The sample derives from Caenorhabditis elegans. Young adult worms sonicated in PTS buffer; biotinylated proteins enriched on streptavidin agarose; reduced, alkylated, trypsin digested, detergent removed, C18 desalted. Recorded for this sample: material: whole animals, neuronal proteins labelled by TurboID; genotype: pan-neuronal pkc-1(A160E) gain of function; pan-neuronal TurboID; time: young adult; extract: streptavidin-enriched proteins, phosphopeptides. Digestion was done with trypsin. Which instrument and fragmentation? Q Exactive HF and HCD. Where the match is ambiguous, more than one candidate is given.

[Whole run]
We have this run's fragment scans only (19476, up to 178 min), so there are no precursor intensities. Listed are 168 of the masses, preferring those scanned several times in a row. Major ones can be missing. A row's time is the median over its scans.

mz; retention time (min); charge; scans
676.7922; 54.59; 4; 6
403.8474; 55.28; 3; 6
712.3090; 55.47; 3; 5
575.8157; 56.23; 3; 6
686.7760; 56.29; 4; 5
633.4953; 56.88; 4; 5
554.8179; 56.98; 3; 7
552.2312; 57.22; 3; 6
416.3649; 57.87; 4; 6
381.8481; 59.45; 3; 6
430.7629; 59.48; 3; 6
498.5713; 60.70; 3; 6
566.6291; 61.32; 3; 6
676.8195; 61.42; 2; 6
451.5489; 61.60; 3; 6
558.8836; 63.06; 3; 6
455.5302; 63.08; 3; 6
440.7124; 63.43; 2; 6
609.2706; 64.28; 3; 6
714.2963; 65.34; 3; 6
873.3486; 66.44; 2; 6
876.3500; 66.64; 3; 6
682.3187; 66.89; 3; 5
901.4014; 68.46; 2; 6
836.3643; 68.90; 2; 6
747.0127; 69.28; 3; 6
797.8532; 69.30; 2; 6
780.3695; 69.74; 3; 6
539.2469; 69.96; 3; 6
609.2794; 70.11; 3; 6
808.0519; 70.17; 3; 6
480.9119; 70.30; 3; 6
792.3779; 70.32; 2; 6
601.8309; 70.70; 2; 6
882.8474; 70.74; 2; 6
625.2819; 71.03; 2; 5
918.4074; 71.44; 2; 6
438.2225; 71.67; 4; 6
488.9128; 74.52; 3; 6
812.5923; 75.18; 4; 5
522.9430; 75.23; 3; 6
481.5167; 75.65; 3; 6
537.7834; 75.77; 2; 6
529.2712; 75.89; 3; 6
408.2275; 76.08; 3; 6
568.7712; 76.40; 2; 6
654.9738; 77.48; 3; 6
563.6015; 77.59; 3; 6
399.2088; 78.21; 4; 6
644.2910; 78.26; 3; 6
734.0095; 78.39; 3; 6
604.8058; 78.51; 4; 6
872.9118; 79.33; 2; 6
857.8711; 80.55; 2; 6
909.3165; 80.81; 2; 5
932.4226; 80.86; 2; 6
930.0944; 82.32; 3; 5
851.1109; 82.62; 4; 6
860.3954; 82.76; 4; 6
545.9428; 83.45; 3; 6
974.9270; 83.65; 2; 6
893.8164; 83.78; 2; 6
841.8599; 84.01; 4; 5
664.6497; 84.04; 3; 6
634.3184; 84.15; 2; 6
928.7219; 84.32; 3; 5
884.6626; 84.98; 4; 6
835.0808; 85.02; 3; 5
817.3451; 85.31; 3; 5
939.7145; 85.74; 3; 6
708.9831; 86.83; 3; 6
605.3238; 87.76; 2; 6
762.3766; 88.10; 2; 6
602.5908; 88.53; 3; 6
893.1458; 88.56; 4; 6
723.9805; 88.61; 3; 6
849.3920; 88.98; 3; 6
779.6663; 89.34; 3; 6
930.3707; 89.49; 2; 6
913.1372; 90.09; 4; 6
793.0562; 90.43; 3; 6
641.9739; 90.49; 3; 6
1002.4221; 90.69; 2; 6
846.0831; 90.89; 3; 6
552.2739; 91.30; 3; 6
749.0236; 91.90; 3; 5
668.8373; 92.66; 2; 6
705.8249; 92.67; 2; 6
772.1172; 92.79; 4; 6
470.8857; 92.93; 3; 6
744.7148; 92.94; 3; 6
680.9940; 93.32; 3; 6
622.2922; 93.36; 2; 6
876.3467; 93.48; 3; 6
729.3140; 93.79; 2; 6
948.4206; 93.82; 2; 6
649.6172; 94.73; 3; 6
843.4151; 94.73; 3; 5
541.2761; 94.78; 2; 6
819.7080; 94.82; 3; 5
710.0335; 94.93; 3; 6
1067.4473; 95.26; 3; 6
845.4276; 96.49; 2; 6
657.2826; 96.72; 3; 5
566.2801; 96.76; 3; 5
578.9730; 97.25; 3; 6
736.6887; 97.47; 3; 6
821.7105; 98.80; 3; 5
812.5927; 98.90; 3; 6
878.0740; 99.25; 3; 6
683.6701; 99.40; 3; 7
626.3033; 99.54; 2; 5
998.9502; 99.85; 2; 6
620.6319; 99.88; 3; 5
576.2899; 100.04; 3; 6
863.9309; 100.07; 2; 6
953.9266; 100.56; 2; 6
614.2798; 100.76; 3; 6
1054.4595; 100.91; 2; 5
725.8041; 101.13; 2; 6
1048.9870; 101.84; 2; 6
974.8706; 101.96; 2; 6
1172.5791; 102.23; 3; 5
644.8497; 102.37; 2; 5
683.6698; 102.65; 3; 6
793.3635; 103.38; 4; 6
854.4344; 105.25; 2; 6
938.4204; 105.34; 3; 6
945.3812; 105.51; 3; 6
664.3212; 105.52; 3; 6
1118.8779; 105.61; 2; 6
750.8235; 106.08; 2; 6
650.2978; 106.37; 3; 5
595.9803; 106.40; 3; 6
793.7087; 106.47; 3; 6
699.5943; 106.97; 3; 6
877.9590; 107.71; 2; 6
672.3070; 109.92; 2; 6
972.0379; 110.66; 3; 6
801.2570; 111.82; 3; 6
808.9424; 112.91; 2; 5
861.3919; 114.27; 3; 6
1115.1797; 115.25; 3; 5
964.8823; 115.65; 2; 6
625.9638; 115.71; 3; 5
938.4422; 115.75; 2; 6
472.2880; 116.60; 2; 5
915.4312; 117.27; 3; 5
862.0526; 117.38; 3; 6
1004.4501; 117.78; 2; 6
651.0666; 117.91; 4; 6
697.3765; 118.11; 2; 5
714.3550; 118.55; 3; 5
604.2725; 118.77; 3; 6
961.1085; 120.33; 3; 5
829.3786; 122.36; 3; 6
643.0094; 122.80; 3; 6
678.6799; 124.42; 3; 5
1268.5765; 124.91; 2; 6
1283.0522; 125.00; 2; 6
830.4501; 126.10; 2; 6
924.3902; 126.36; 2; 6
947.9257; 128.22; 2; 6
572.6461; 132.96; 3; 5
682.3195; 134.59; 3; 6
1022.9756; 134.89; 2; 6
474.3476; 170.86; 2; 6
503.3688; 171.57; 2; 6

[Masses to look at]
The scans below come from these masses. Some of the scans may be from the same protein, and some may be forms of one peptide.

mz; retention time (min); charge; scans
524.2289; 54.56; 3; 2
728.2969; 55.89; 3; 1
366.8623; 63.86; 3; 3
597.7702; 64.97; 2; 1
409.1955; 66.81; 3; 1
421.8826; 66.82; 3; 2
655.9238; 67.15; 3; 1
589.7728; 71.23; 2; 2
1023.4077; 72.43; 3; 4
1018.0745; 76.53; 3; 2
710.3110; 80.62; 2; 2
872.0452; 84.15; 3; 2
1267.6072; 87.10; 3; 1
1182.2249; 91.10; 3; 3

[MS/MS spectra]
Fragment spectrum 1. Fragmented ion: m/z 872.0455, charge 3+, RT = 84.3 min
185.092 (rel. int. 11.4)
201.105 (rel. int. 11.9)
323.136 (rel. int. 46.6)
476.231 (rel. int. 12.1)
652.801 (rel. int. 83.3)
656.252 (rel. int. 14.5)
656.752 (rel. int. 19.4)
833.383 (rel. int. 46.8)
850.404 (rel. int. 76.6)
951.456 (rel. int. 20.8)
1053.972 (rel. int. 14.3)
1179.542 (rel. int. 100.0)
Call: QPNAPS(ph)SRDETTAPMTPSFTNER
Est. probability: 0.25
Runners-up: QPNAPSS(ph)RDETTAPMTPSFTNER, 0.15; QPNAPSSRDET(ph)TAPMTPSFTNER, 0.10; QPNAPSSRDETT(ph)APMTPSFTNER, 0.10
Protein: Serine/threonine-protein kinase WNK (wnk-1, X5M5N0), if the peptide is right
Interpreted peaks (top candidate): 185.092 = PS internal, 323.136 = b_3-NH3, 476.231 = y_8(2+), 833.383 = y_7-NH3, 850.404 = y_7, 951.456 = y_8, 1179.542 = y_10

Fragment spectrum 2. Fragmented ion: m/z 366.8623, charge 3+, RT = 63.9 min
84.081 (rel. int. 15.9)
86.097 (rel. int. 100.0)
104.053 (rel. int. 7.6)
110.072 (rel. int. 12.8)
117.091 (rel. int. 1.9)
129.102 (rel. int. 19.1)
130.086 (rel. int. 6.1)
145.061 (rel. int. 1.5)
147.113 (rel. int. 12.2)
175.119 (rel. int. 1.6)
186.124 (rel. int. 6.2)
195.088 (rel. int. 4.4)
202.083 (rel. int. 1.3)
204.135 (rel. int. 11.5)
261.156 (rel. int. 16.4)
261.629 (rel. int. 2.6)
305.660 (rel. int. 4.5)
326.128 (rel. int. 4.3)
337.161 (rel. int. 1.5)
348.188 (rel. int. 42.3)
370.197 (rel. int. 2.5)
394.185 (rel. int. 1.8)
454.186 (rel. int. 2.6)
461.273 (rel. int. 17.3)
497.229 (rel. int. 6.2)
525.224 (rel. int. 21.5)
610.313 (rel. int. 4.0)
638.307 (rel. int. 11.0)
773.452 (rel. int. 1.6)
Call: MGHAGAIISGGK
Est. probability: 0.99
Protein: Succinate--CoA ligase [ADP/GDP-forming] subunit alpha, mitochondrial (sucl-1, P53596)
Interpreted peaks: 84.081 = Imm-K-NH3, 86.097 = Imm-L/I, 104.053 = Imm-M, 110.072 = Imm-H, 129.102 = y_1-H2O, 130.086 = y_1-NH3, 145.061 = SG internal, 147.113 = y_1, 186.124 = y_2-H2O, 195.088 = GH internal, 202.083 = SGG internal, 204.135 = y_2, 261.156 = y_3, 326.128 = b_3, 337.161 = HAGA internal, 348.188 = y_4, 454.186 = b_5, 461.273 = y_5, 497.229 = a_6, 525.224 = b_6, 610.313 = a_7, 638.307 = b_7, 773.452 = y_9

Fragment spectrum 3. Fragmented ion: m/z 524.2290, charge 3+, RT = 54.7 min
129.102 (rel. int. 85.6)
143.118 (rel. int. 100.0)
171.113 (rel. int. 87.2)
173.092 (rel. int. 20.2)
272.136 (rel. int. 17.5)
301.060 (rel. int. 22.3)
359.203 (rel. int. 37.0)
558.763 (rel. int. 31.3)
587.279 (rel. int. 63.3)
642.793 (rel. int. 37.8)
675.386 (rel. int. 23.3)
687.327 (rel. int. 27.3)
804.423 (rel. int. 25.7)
Call: VAEGS(ph)QDESKTPSR
Est. probability: 0.98
Protein: Ubiquitin carboxyl-terminal hydrolase (usp-4, V6CJY2)
Interpreted peaks: 143.118 = a_2, 171.113 = b_2, 359.203 = y_3, 558.763 = y_10-H3PO4(2+), 587.279 = y_11-H3PO4(2+), 675.386 = y_6, 687.327 = y_13-H3PO4(2+), 804.423 = y_7

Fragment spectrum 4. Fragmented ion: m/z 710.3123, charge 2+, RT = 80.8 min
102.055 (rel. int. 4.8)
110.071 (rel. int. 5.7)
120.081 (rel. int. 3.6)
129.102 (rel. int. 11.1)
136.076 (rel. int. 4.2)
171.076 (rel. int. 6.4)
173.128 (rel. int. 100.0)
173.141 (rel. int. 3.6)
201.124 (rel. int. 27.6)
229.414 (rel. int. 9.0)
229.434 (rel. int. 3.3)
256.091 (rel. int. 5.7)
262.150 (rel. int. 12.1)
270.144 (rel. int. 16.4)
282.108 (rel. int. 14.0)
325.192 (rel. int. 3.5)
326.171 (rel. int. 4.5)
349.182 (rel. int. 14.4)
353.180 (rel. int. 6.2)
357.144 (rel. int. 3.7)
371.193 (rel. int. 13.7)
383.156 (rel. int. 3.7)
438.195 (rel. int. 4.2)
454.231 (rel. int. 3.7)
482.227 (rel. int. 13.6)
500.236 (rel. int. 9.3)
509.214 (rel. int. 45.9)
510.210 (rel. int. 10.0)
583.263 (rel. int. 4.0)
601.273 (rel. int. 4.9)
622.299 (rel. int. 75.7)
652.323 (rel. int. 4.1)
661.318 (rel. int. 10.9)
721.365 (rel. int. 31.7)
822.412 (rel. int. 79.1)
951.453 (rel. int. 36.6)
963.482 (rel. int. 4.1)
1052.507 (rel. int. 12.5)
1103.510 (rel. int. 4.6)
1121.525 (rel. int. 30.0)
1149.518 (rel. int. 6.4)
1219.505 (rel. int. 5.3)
Call: SIS(ph)TETVIC(cam)SSR
Est. probability: 0.99
Protein: Dynein axonemal light chain 1 (ccep-97, O16366)
Interpreted peaks: 102.055 = Imm-E, 173.128 = a_2, 201.124 = b_2, 262.150 = y_2, 270.144 = b_3-H3PO4, 349.182 = y_3, 371.193 = b_4-H3PO4, 500.236 = b_5-H3PO4, 509.214 = y_4, 622.299 = y_5, 661.318 = precursor-H3PO4(2+), 721.365 = y_6, 822.412 = y_7, 951.453 = y_8, 1052.507 = y_9, 1121.525 = y_10-H3PO4, 1219.505 = y_10

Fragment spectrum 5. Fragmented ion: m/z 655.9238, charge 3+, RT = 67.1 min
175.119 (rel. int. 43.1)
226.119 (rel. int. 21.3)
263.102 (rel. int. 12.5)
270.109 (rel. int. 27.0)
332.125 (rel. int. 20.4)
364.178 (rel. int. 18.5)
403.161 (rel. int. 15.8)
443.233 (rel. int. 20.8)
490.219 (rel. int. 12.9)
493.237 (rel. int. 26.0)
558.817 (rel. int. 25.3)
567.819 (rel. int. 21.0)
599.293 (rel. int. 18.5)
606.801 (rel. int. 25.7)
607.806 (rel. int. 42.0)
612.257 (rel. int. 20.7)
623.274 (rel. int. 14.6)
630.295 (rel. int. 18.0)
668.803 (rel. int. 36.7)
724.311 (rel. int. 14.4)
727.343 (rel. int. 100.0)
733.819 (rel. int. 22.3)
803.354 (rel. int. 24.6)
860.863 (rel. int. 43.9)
Call: FDS(ph)AELDEDHPHGSSSR
Est. probability: 0.99
Protein: Activin_recp domain-containing protein (CELE_F35C12.7, Q564W1)
Interpreted peaks: 175.119 = y_1, 263.102 = b_2, 332.125 = b_3-H3PO4, 364.178 = y_7(2+), 403.161 = b_4-H3PO4, 490.219 = y_9(2+), 493.237 = y_5, 612.257 = y_11(2+), 623.274 = precursor-H3PO4(3+), 630.295 = y_6, 668.803 = y_12(2+), 724.311 = y_13-H2O(2+), 727.343 = y_7, 803.354 = y_15-H3PO4(2+), 860.863 = y_16-H3PO4(2+)

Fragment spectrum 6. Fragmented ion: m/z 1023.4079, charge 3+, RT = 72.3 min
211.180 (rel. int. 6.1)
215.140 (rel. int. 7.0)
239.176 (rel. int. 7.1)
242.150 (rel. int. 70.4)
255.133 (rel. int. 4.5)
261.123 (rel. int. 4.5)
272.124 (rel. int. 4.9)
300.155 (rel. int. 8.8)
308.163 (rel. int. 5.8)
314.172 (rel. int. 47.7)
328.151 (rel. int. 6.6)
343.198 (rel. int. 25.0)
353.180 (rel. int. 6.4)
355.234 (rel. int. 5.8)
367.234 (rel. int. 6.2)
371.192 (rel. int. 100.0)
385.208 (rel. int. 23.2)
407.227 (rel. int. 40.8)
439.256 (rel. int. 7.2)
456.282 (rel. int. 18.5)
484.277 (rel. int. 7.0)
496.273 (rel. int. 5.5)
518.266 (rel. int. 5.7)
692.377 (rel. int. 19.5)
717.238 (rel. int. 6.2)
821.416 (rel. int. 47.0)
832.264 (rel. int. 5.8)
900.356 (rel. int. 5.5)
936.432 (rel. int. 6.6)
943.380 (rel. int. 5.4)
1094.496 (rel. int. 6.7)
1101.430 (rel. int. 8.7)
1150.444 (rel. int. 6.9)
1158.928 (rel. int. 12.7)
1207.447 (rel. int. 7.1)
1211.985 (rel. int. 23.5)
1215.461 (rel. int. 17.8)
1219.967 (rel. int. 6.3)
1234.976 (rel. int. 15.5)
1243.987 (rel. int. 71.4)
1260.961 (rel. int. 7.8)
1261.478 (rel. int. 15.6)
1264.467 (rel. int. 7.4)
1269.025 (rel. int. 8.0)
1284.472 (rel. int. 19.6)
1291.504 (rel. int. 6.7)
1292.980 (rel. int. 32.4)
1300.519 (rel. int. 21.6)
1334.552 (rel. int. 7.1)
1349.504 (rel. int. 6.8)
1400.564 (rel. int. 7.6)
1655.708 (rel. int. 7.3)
Call: AVAELGGGNSNDDDSM(ox)S(ph)GSNSADEREPYK
Est. probability: 0.30
Runners-up: AVAELGGGNSNDDDSM(ox)SGS(ph)NSADEREPYK, 0.30; AVAELGGGNSNDDDS(ph)M(ox)SGSNSADEREPYK, 0.20; AVAELGGGNSNDDDSM(ox)SGSNS(ph)ADEREPYK, 0.15
Protein: Ubiquitin carboxyl-terminal hydrolase (usp-4, V6CJY2)
Interpreted peaks (top candidate): 242.150 = b_3, 261.123 = PY internal, 300.155 = VAE internal, 314.172 = AEL internal, 343.198 = a_4, 353.180 = b_4-H2O, 371.192 = b_4, 407.227 = y_3, 456.282 = a_5, 484.277 = b_5, 518.266 = y_4-H2O, 692.377 = y_5, 821.416 = y_6, 936.432 = y_7, 943.380 = y_17-H3PO4(2+), 1094.496 = y_9, 1101.430 = y_20-H3PO4(2+), 1207.447 = y_21(2+), 1215.461 = y_23-H3PO4(2+), 1243.987 = y_24-H3PO4(2+), 1264.467 = y_23(2+), 1284.472 = y_24-NH3(2+), 1292.980 = y_24(2+), 1300.519 = y_25-H3PO4(2+), 1349.504 = y_25(2+), 1400.564 = y_27-H3PO4(2+), 1655.708 = y_15-H3PO4

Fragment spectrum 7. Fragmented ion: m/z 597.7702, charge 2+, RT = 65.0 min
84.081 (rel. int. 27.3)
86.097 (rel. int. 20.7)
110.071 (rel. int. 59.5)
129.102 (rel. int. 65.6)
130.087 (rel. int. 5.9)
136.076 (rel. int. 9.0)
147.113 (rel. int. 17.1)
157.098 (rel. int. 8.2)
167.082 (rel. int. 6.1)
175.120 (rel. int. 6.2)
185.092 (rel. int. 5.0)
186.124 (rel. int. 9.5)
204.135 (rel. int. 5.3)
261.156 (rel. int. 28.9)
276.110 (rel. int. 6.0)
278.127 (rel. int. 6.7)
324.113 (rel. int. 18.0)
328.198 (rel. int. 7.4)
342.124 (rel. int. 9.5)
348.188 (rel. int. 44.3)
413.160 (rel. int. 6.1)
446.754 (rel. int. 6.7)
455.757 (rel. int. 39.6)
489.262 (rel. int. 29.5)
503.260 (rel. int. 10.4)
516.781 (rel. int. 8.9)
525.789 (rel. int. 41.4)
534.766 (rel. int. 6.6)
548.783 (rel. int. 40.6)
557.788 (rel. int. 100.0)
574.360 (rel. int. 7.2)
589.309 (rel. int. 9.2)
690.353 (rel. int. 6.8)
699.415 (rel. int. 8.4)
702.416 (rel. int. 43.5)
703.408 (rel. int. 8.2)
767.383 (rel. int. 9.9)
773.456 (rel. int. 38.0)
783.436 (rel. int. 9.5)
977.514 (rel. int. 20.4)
Compared with scan 2, the neutral mass is about 95.96 Da heavier. Shared peaks include scan 2's y_1, y_2 and y_3.
Call: M(ox)GHAGAIIS(ph)GGK
Est. probability: 0.99
Protein: Succinate--CoA ligase [ADP/GDP-forming] subunit alpha, mitochondrial (sucl-1, P53596)
Interpreted peaks: 84.081 = Imm-K-NH3, 86.097 = Imm-L/I, 110.071 = Imm-H, 129.102 = y_1-H2O, 130.087 = y_1-NH3, 147.113 = y_1, 186.124 = y_2-H2O, 204.135 = y_2, 261.156 = y_3, 278.127 = b_3-CH4SO, 324.113 = b_3-H2O, 342.124 = b_3, 413.160 = b_4, 446.754 = y_10-H3PO4(2+), 548.783 = precursor-H3PO4(2+), 767.383 = b_8

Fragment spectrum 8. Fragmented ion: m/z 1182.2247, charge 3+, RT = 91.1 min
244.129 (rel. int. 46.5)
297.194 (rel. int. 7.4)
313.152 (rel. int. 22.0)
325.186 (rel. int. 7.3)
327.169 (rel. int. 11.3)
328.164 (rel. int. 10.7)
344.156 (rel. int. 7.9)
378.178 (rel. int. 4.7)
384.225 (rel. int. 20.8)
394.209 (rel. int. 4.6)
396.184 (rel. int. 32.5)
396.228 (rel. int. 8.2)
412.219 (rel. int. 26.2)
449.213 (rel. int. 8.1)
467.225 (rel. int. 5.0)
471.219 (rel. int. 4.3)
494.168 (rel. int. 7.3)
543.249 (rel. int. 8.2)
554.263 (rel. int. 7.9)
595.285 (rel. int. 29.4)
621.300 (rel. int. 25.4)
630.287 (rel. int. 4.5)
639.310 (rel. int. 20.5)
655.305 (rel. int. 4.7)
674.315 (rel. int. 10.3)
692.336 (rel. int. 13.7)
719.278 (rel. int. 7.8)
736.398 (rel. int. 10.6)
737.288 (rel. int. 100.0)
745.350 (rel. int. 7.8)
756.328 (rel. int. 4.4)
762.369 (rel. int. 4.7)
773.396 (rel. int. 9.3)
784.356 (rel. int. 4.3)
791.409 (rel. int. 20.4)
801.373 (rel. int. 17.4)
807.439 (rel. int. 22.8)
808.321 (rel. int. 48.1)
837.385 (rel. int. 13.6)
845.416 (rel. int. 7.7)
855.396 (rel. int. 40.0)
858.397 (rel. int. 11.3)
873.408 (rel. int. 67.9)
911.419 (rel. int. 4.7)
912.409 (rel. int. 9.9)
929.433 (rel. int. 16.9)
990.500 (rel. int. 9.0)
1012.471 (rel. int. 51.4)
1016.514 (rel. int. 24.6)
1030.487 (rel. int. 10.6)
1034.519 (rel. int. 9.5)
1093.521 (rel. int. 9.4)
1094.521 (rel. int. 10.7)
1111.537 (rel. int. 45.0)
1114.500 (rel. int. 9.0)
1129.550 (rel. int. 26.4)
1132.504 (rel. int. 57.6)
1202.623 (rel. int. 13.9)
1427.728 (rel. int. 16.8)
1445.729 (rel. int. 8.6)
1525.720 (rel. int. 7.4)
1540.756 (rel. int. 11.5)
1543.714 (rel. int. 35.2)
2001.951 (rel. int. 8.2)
Call: AQQSQSSGVPGTNTTTQGATVPSAGVPAGVAPGGTT(ph)PQ
Est. probability: 0.85
Runners-up: AQQSQSSGVPGTNTTTQGATVPSAGVPAGVAPGGT(ph)TPQ, 0.05
Protein: Casein kinase I isoform alpha (kin-19, P42168)
Interpreted peaks (top candidate): 244.129 = y_2, 313.152 = PSAG internal, 325.186 = AGVP internal, 327.169 = y_3-H3PO4, 328.164 = b_3, 344.156 = QQS internal, 396.228 = PAGVA internal, 412.219 = PSAGV internal, 471.219 = PGTNT internal, 494.168 = PGGTT(ph) internal, 543.249 = b_5, 630.287 = b_6, 639.310 = y_7-H3PO4, 719.278 = y_7-H2O, 737.288 = y_7, 756.328 = b_8-H2O, 808.321 = y_8, 845.416 = a_9, 855.396 = b_9-H2O, 873.408 = b_9, 1034.519 = y_12-H3PO4, 1114.500 = y_12-H2O, 1132.504 = y_12, 1445.729 = y_17-H3PO4, 1525.720 = y_17-H2O, 1543.714 = y_17, 2001.951 = b_21

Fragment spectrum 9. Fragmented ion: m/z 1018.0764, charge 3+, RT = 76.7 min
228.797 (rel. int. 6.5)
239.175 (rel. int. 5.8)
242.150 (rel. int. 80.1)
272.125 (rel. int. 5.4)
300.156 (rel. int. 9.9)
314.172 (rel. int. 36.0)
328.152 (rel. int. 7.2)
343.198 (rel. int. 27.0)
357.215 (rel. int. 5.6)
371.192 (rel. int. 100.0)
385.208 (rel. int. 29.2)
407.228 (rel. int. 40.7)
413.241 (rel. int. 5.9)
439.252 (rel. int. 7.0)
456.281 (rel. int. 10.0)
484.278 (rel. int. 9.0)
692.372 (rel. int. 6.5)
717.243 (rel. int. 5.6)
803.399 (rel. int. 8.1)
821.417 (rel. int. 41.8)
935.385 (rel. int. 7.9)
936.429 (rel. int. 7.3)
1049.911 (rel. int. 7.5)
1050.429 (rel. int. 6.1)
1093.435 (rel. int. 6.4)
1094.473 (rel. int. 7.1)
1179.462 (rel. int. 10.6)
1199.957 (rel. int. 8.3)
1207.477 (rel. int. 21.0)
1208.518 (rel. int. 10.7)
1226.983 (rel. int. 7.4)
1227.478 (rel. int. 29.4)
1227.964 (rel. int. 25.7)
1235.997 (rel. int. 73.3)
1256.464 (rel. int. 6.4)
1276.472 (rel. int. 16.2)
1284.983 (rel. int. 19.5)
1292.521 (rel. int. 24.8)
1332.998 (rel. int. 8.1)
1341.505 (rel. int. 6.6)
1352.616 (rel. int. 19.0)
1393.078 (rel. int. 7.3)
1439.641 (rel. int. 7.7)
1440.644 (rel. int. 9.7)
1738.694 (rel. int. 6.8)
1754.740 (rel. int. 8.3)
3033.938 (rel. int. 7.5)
Call: AVAELGGGNSNDDDS(ph)MSGSNSADEREPYK
Est. probability: 0.85
Runners-up: AVAELGGGNSNDDDSMS(ph)GSNSADEREPYK, 0.10
Protein: Ubiquitin carboxyl-terminal hydrolase (usp-4, V6CJY2)
Interpreted peaks (top candidate): 242.150 = b_3, 300.156 = VAE internal, 314.172 = AEL internal, 343.198 = a_4, 371.192 = b_4, 407.228 = y_3, 413.241 = VAEL internal, 456.281 = a_5, 484.278 = b_5, 692.372 = y_5, 803.399 = y_6-H2O, 821.417 = y_6, 935.385 = y_17-H3PO4(2+), 1049.911 = y_19-H3PO4(2+), 1093.435 = y_20-H3PO4(2+), 1207.477 = y_23-H3PO4(2+), 1227.964 = y_22(2+), 1235.997 = y_24-H3PO4(2+), 1256.464 = y_23(2+), 1276.472 = y_24-NH3(2+), 1284.983 = y_24(2+), 1292.521 = y_25-H3PO4(2+), 1332.998 = y_25-NH3(2+), 1341.505 = y_25(2+), 1352.616 = y_12, 1439.641 = y_13, 1440.644 = y_13+i, 1754.740 = y_16-H3PO4

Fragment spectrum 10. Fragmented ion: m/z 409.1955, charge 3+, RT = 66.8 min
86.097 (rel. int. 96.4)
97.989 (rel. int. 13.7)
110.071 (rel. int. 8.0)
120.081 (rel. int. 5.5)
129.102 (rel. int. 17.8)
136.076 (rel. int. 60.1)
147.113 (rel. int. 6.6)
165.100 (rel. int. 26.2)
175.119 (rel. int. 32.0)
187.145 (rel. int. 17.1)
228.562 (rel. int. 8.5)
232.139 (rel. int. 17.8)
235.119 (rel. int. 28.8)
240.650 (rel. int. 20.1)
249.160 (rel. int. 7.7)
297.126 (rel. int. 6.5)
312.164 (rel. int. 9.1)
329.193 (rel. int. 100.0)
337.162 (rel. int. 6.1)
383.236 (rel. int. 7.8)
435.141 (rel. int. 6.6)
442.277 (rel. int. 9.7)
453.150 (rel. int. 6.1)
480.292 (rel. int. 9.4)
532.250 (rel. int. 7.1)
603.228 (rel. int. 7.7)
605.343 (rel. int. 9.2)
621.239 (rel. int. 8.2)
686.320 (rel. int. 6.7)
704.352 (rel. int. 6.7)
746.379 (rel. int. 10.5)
Call: ERS(ph)PAYIPGR
Est. probability: 0.99
Protein: Trithorax group protein osa (CELE_F54A3.6, Q9N4J9)
Interpreted peaks: 86.097 = Imm-L/I, 136.076 = Imm-Y, 165.100 = y_3(2+), 175.119 = y_1, 232.139 = y_2, 312.164 = y_3-NH3, 329.193 = y_3, 435.141 = b_3-H2O, 442.277 = y_4, 453.150 = b_3, 603.228 = b_5-H2O, 605.343 = y_5, 621.239 = b_5, 686.320 = b_6-H3PO4

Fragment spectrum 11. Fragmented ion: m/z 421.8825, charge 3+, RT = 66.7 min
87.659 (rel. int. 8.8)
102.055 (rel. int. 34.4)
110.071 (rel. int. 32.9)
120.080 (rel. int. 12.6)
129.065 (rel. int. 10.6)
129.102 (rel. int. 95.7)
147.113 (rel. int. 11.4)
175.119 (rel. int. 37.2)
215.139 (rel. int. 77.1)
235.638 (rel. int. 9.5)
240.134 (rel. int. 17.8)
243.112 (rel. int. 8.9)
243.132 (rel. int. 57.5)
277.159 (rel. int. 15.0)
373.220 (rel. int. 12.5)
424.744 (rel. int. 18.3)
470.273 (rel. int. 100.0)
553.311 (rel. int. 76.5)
Call: IEIEKT(ph)PPTR
Est. probability: 0.99
Protein: Serine/threonine-protein kinase WNK (wnk-1, X5M5N0)
Interpreted peaks: 102.055 = Imm-E, 175.119 = y_1, 215.139 = a_2, 235.638 = y_4(2+), 243.132 = b_2, 277.159 = y_5-H3PO4(2+), 373.220 = y_3, 470.273 = y_4, 553.311 = y_5-H3PO4

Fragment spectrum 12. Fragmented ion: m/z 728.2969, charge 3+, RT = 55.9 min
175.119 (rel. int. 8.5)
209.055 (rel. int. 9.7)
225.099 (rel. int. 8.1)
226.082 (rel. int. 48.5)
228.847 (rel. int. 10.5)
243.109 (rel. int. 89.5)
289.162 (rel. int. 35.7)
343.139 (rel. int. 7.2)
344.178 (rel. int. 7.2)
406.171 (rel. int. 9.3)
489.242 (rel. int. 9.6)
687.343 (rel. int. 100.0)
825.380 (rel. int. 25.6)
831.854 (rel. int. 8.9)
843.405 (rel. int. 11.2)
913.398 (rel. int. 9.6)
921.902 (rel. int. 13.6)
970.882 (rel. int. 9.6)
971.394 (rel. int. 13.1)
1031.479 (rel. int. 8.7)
Call: NQYTSHEGHSTSS(ph)PTAENR
Est. probability: 0.65
Runners-up: NQYTSHEGHSTS(ph)SPTAENR, 0.10; NQYTSHEGHS(ph)TSSPTAENR, 0.05
Protein: MABP domain-containing protein (B0001.5, Q17414)
Interpreted peaks (top candidate): 175.119 = y_1, 225.099 = b_2-H2O, 226.082 = b_2-NH3, 243.109 = b_2, 289.162 = y_2, 344.178 = y_6(2+), 406.171 = b_3, 489.242 = y_4, 687.343 = y_6, 843.405 = y_8-H3PO4, 921.902 = y_17-H3PO4(2+), 970.882 = y_17(2+), 1031.479 = y_10-H3PO4

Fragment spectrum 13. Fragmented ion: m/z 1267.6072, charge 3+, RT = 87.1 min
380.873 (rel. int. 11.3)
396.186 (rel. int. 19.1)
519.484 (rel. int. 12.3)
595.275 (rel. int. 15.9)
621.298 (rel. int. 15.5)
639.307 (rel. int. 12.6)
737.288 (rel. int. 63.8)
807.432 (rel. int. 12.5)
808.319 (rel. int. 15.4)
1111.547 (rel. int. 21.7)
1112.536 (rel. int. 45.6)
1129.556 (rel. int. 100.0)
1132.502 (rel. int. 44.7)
Call: QKAQQSQSSGVPGTNTTTQGATVPSAGVPAGVAPGGTT(ph)PQ
Est. probability: 0.50
Runners-up: QKAQQSQSSGVPGTNTTTQGATVPSAGVPAGVAPGGT(ph)TPQ, 0.10
Protein: Casein kinase I isoform alpha (kin-19, P42168), if the peptide is right
Interpreted peaks (top candidate): 639.307 = y_7-H3PO4, 737.288 = y_7, 808.319 = y_8, 1111.547 = b_11-H2O, 1112.536 = b_11-NH3, 1129.556 = b_11, 1132.502 = y_12

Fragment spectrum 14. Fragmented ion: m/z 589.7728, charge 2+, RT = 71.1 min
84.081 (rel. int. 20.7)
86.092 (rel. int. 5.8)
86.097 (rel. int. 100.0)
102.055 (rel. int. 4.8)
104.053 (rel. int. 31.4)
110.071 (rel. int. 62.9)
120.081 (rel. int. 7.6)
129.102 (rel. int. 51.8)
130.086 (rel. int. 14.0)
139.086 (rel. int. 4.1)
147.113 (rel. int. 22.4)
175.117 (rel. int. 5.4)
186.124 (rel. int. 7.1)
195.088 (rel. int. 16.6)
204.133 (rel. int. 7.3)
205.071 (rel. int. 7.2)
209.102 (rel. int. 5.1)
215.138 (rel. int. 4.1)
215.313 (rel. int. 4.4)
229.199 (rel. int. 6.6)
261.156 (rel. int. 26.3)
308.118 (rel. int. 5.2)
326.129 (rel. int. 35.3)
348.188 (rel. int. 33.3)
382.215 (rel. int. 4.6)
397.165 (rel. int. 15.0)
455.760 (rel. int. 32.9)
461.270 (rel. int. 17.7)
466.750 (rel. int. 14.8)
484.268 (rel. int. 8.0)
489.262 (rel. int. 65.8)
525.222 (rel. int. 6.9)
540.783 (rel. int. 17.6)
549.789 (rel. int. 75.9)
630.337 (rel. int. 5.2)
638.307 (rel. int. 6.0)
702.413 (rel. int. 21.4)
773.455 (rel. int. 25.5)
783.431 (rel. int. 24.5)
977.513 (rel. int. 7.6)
Compared with scan 7, the neutral mass is about 15.99 Da lighter. The peaks in common include that scan's y_1, y_2 and y_3. Moved by the same mass: that scan's b_3 to 326.129, b_4 to 397.165.
Call: MGHAGAIIS(ph)GGK
Est. probability: 0.99
Protein: Succinate--CoA ligase [ADP/GDP-forming] subunit alpha, mitochondrial (sucl-1, P53596)
Interpreted peaks: 84.081 = Imm-K-NH3, 86.097 = Imm-L/I, 104.053 = Imm-M, 110.071 = Imm-H, 129.102 = y_1-H2O, 130.086 = y_1-NH3, 147.113 = y_1, 186.124 = y_2-H2O, 195.088 = GH internal, 204.133 = y_2, 209.102 = HA internal, 261.156 = y_3, 308.118 = b_3-H2O, 326.129 = b_3, 397.165 = b_4, 525.222 = b_6, 540.783 = precursor-H3PO4(2+), 638.307 = b_7

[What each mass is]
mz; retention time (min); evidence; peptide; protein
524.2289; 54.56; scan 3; VAEGS(ph)QDESKTPSR; usp-4
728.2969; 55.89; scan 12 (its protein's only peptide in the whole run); NQYTSHEGHSTSS(ph)PTAENR (site uncertain); MABP domain-containing protein (Q17414) (rests on one peptide)
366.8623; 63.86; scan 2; MGHAGAIISGGK; sucl-1
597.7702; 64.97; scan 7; M(ox)GHAGAIIS(ph)GGK; sucl-1
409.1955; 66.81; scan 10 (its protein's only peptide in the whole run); ERS(ph)PAYIPGR; Trithorax group protein osa (Q9N4J9) (rests on one peptide)
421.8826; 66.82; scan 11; IEIEKT(ph)PPTR; wnk-1
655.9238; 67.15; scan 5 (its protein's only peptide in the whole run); FDS(ph)AELDEDHPHGSSSR; Activin_recp domain-containing protein (Q564W1) (rests on one peptide)
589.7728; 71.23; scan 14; MGHAGAIIS(ph)GGK; sucl-1
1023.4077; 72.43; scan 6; AVAELGGGNSNDDDSM(ox)S(ph)GSNSADEREPYK (site uncertain); usp-4
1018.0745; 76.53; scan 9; AVAELGGGNSNDDDS(ph)MSGSNSADEREPYK (site uncertain); usp-4
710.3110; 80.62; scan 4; SIS(ph)TETVIC(cam)SSR; ccep-97
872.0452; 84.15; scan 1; QPNAPS(ph)SRDETTAPMTPSFTNER (only a guess); wnk-1, if the peptide is right
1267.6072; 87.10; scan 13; QKAQQSQSSGVPGTNTTTQGATVPSAGVPAGVAPGGTT(ph)PQ (only a guess); kin-19, if the peptide is right
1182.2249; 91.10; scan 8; AQQSQSSGVPGTNTTTQGATVPSAGVPAGVAPGGTT(ph)PQ (site uncertain); kin-19

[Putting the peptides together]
- Scans 3, 6 and 9: 2 peptides of Ubiquitin carboxyl-terminal hydrolase (usp-4, V6CJY2). These scans cover residues 17-30 and 681-709 of its 980 residues.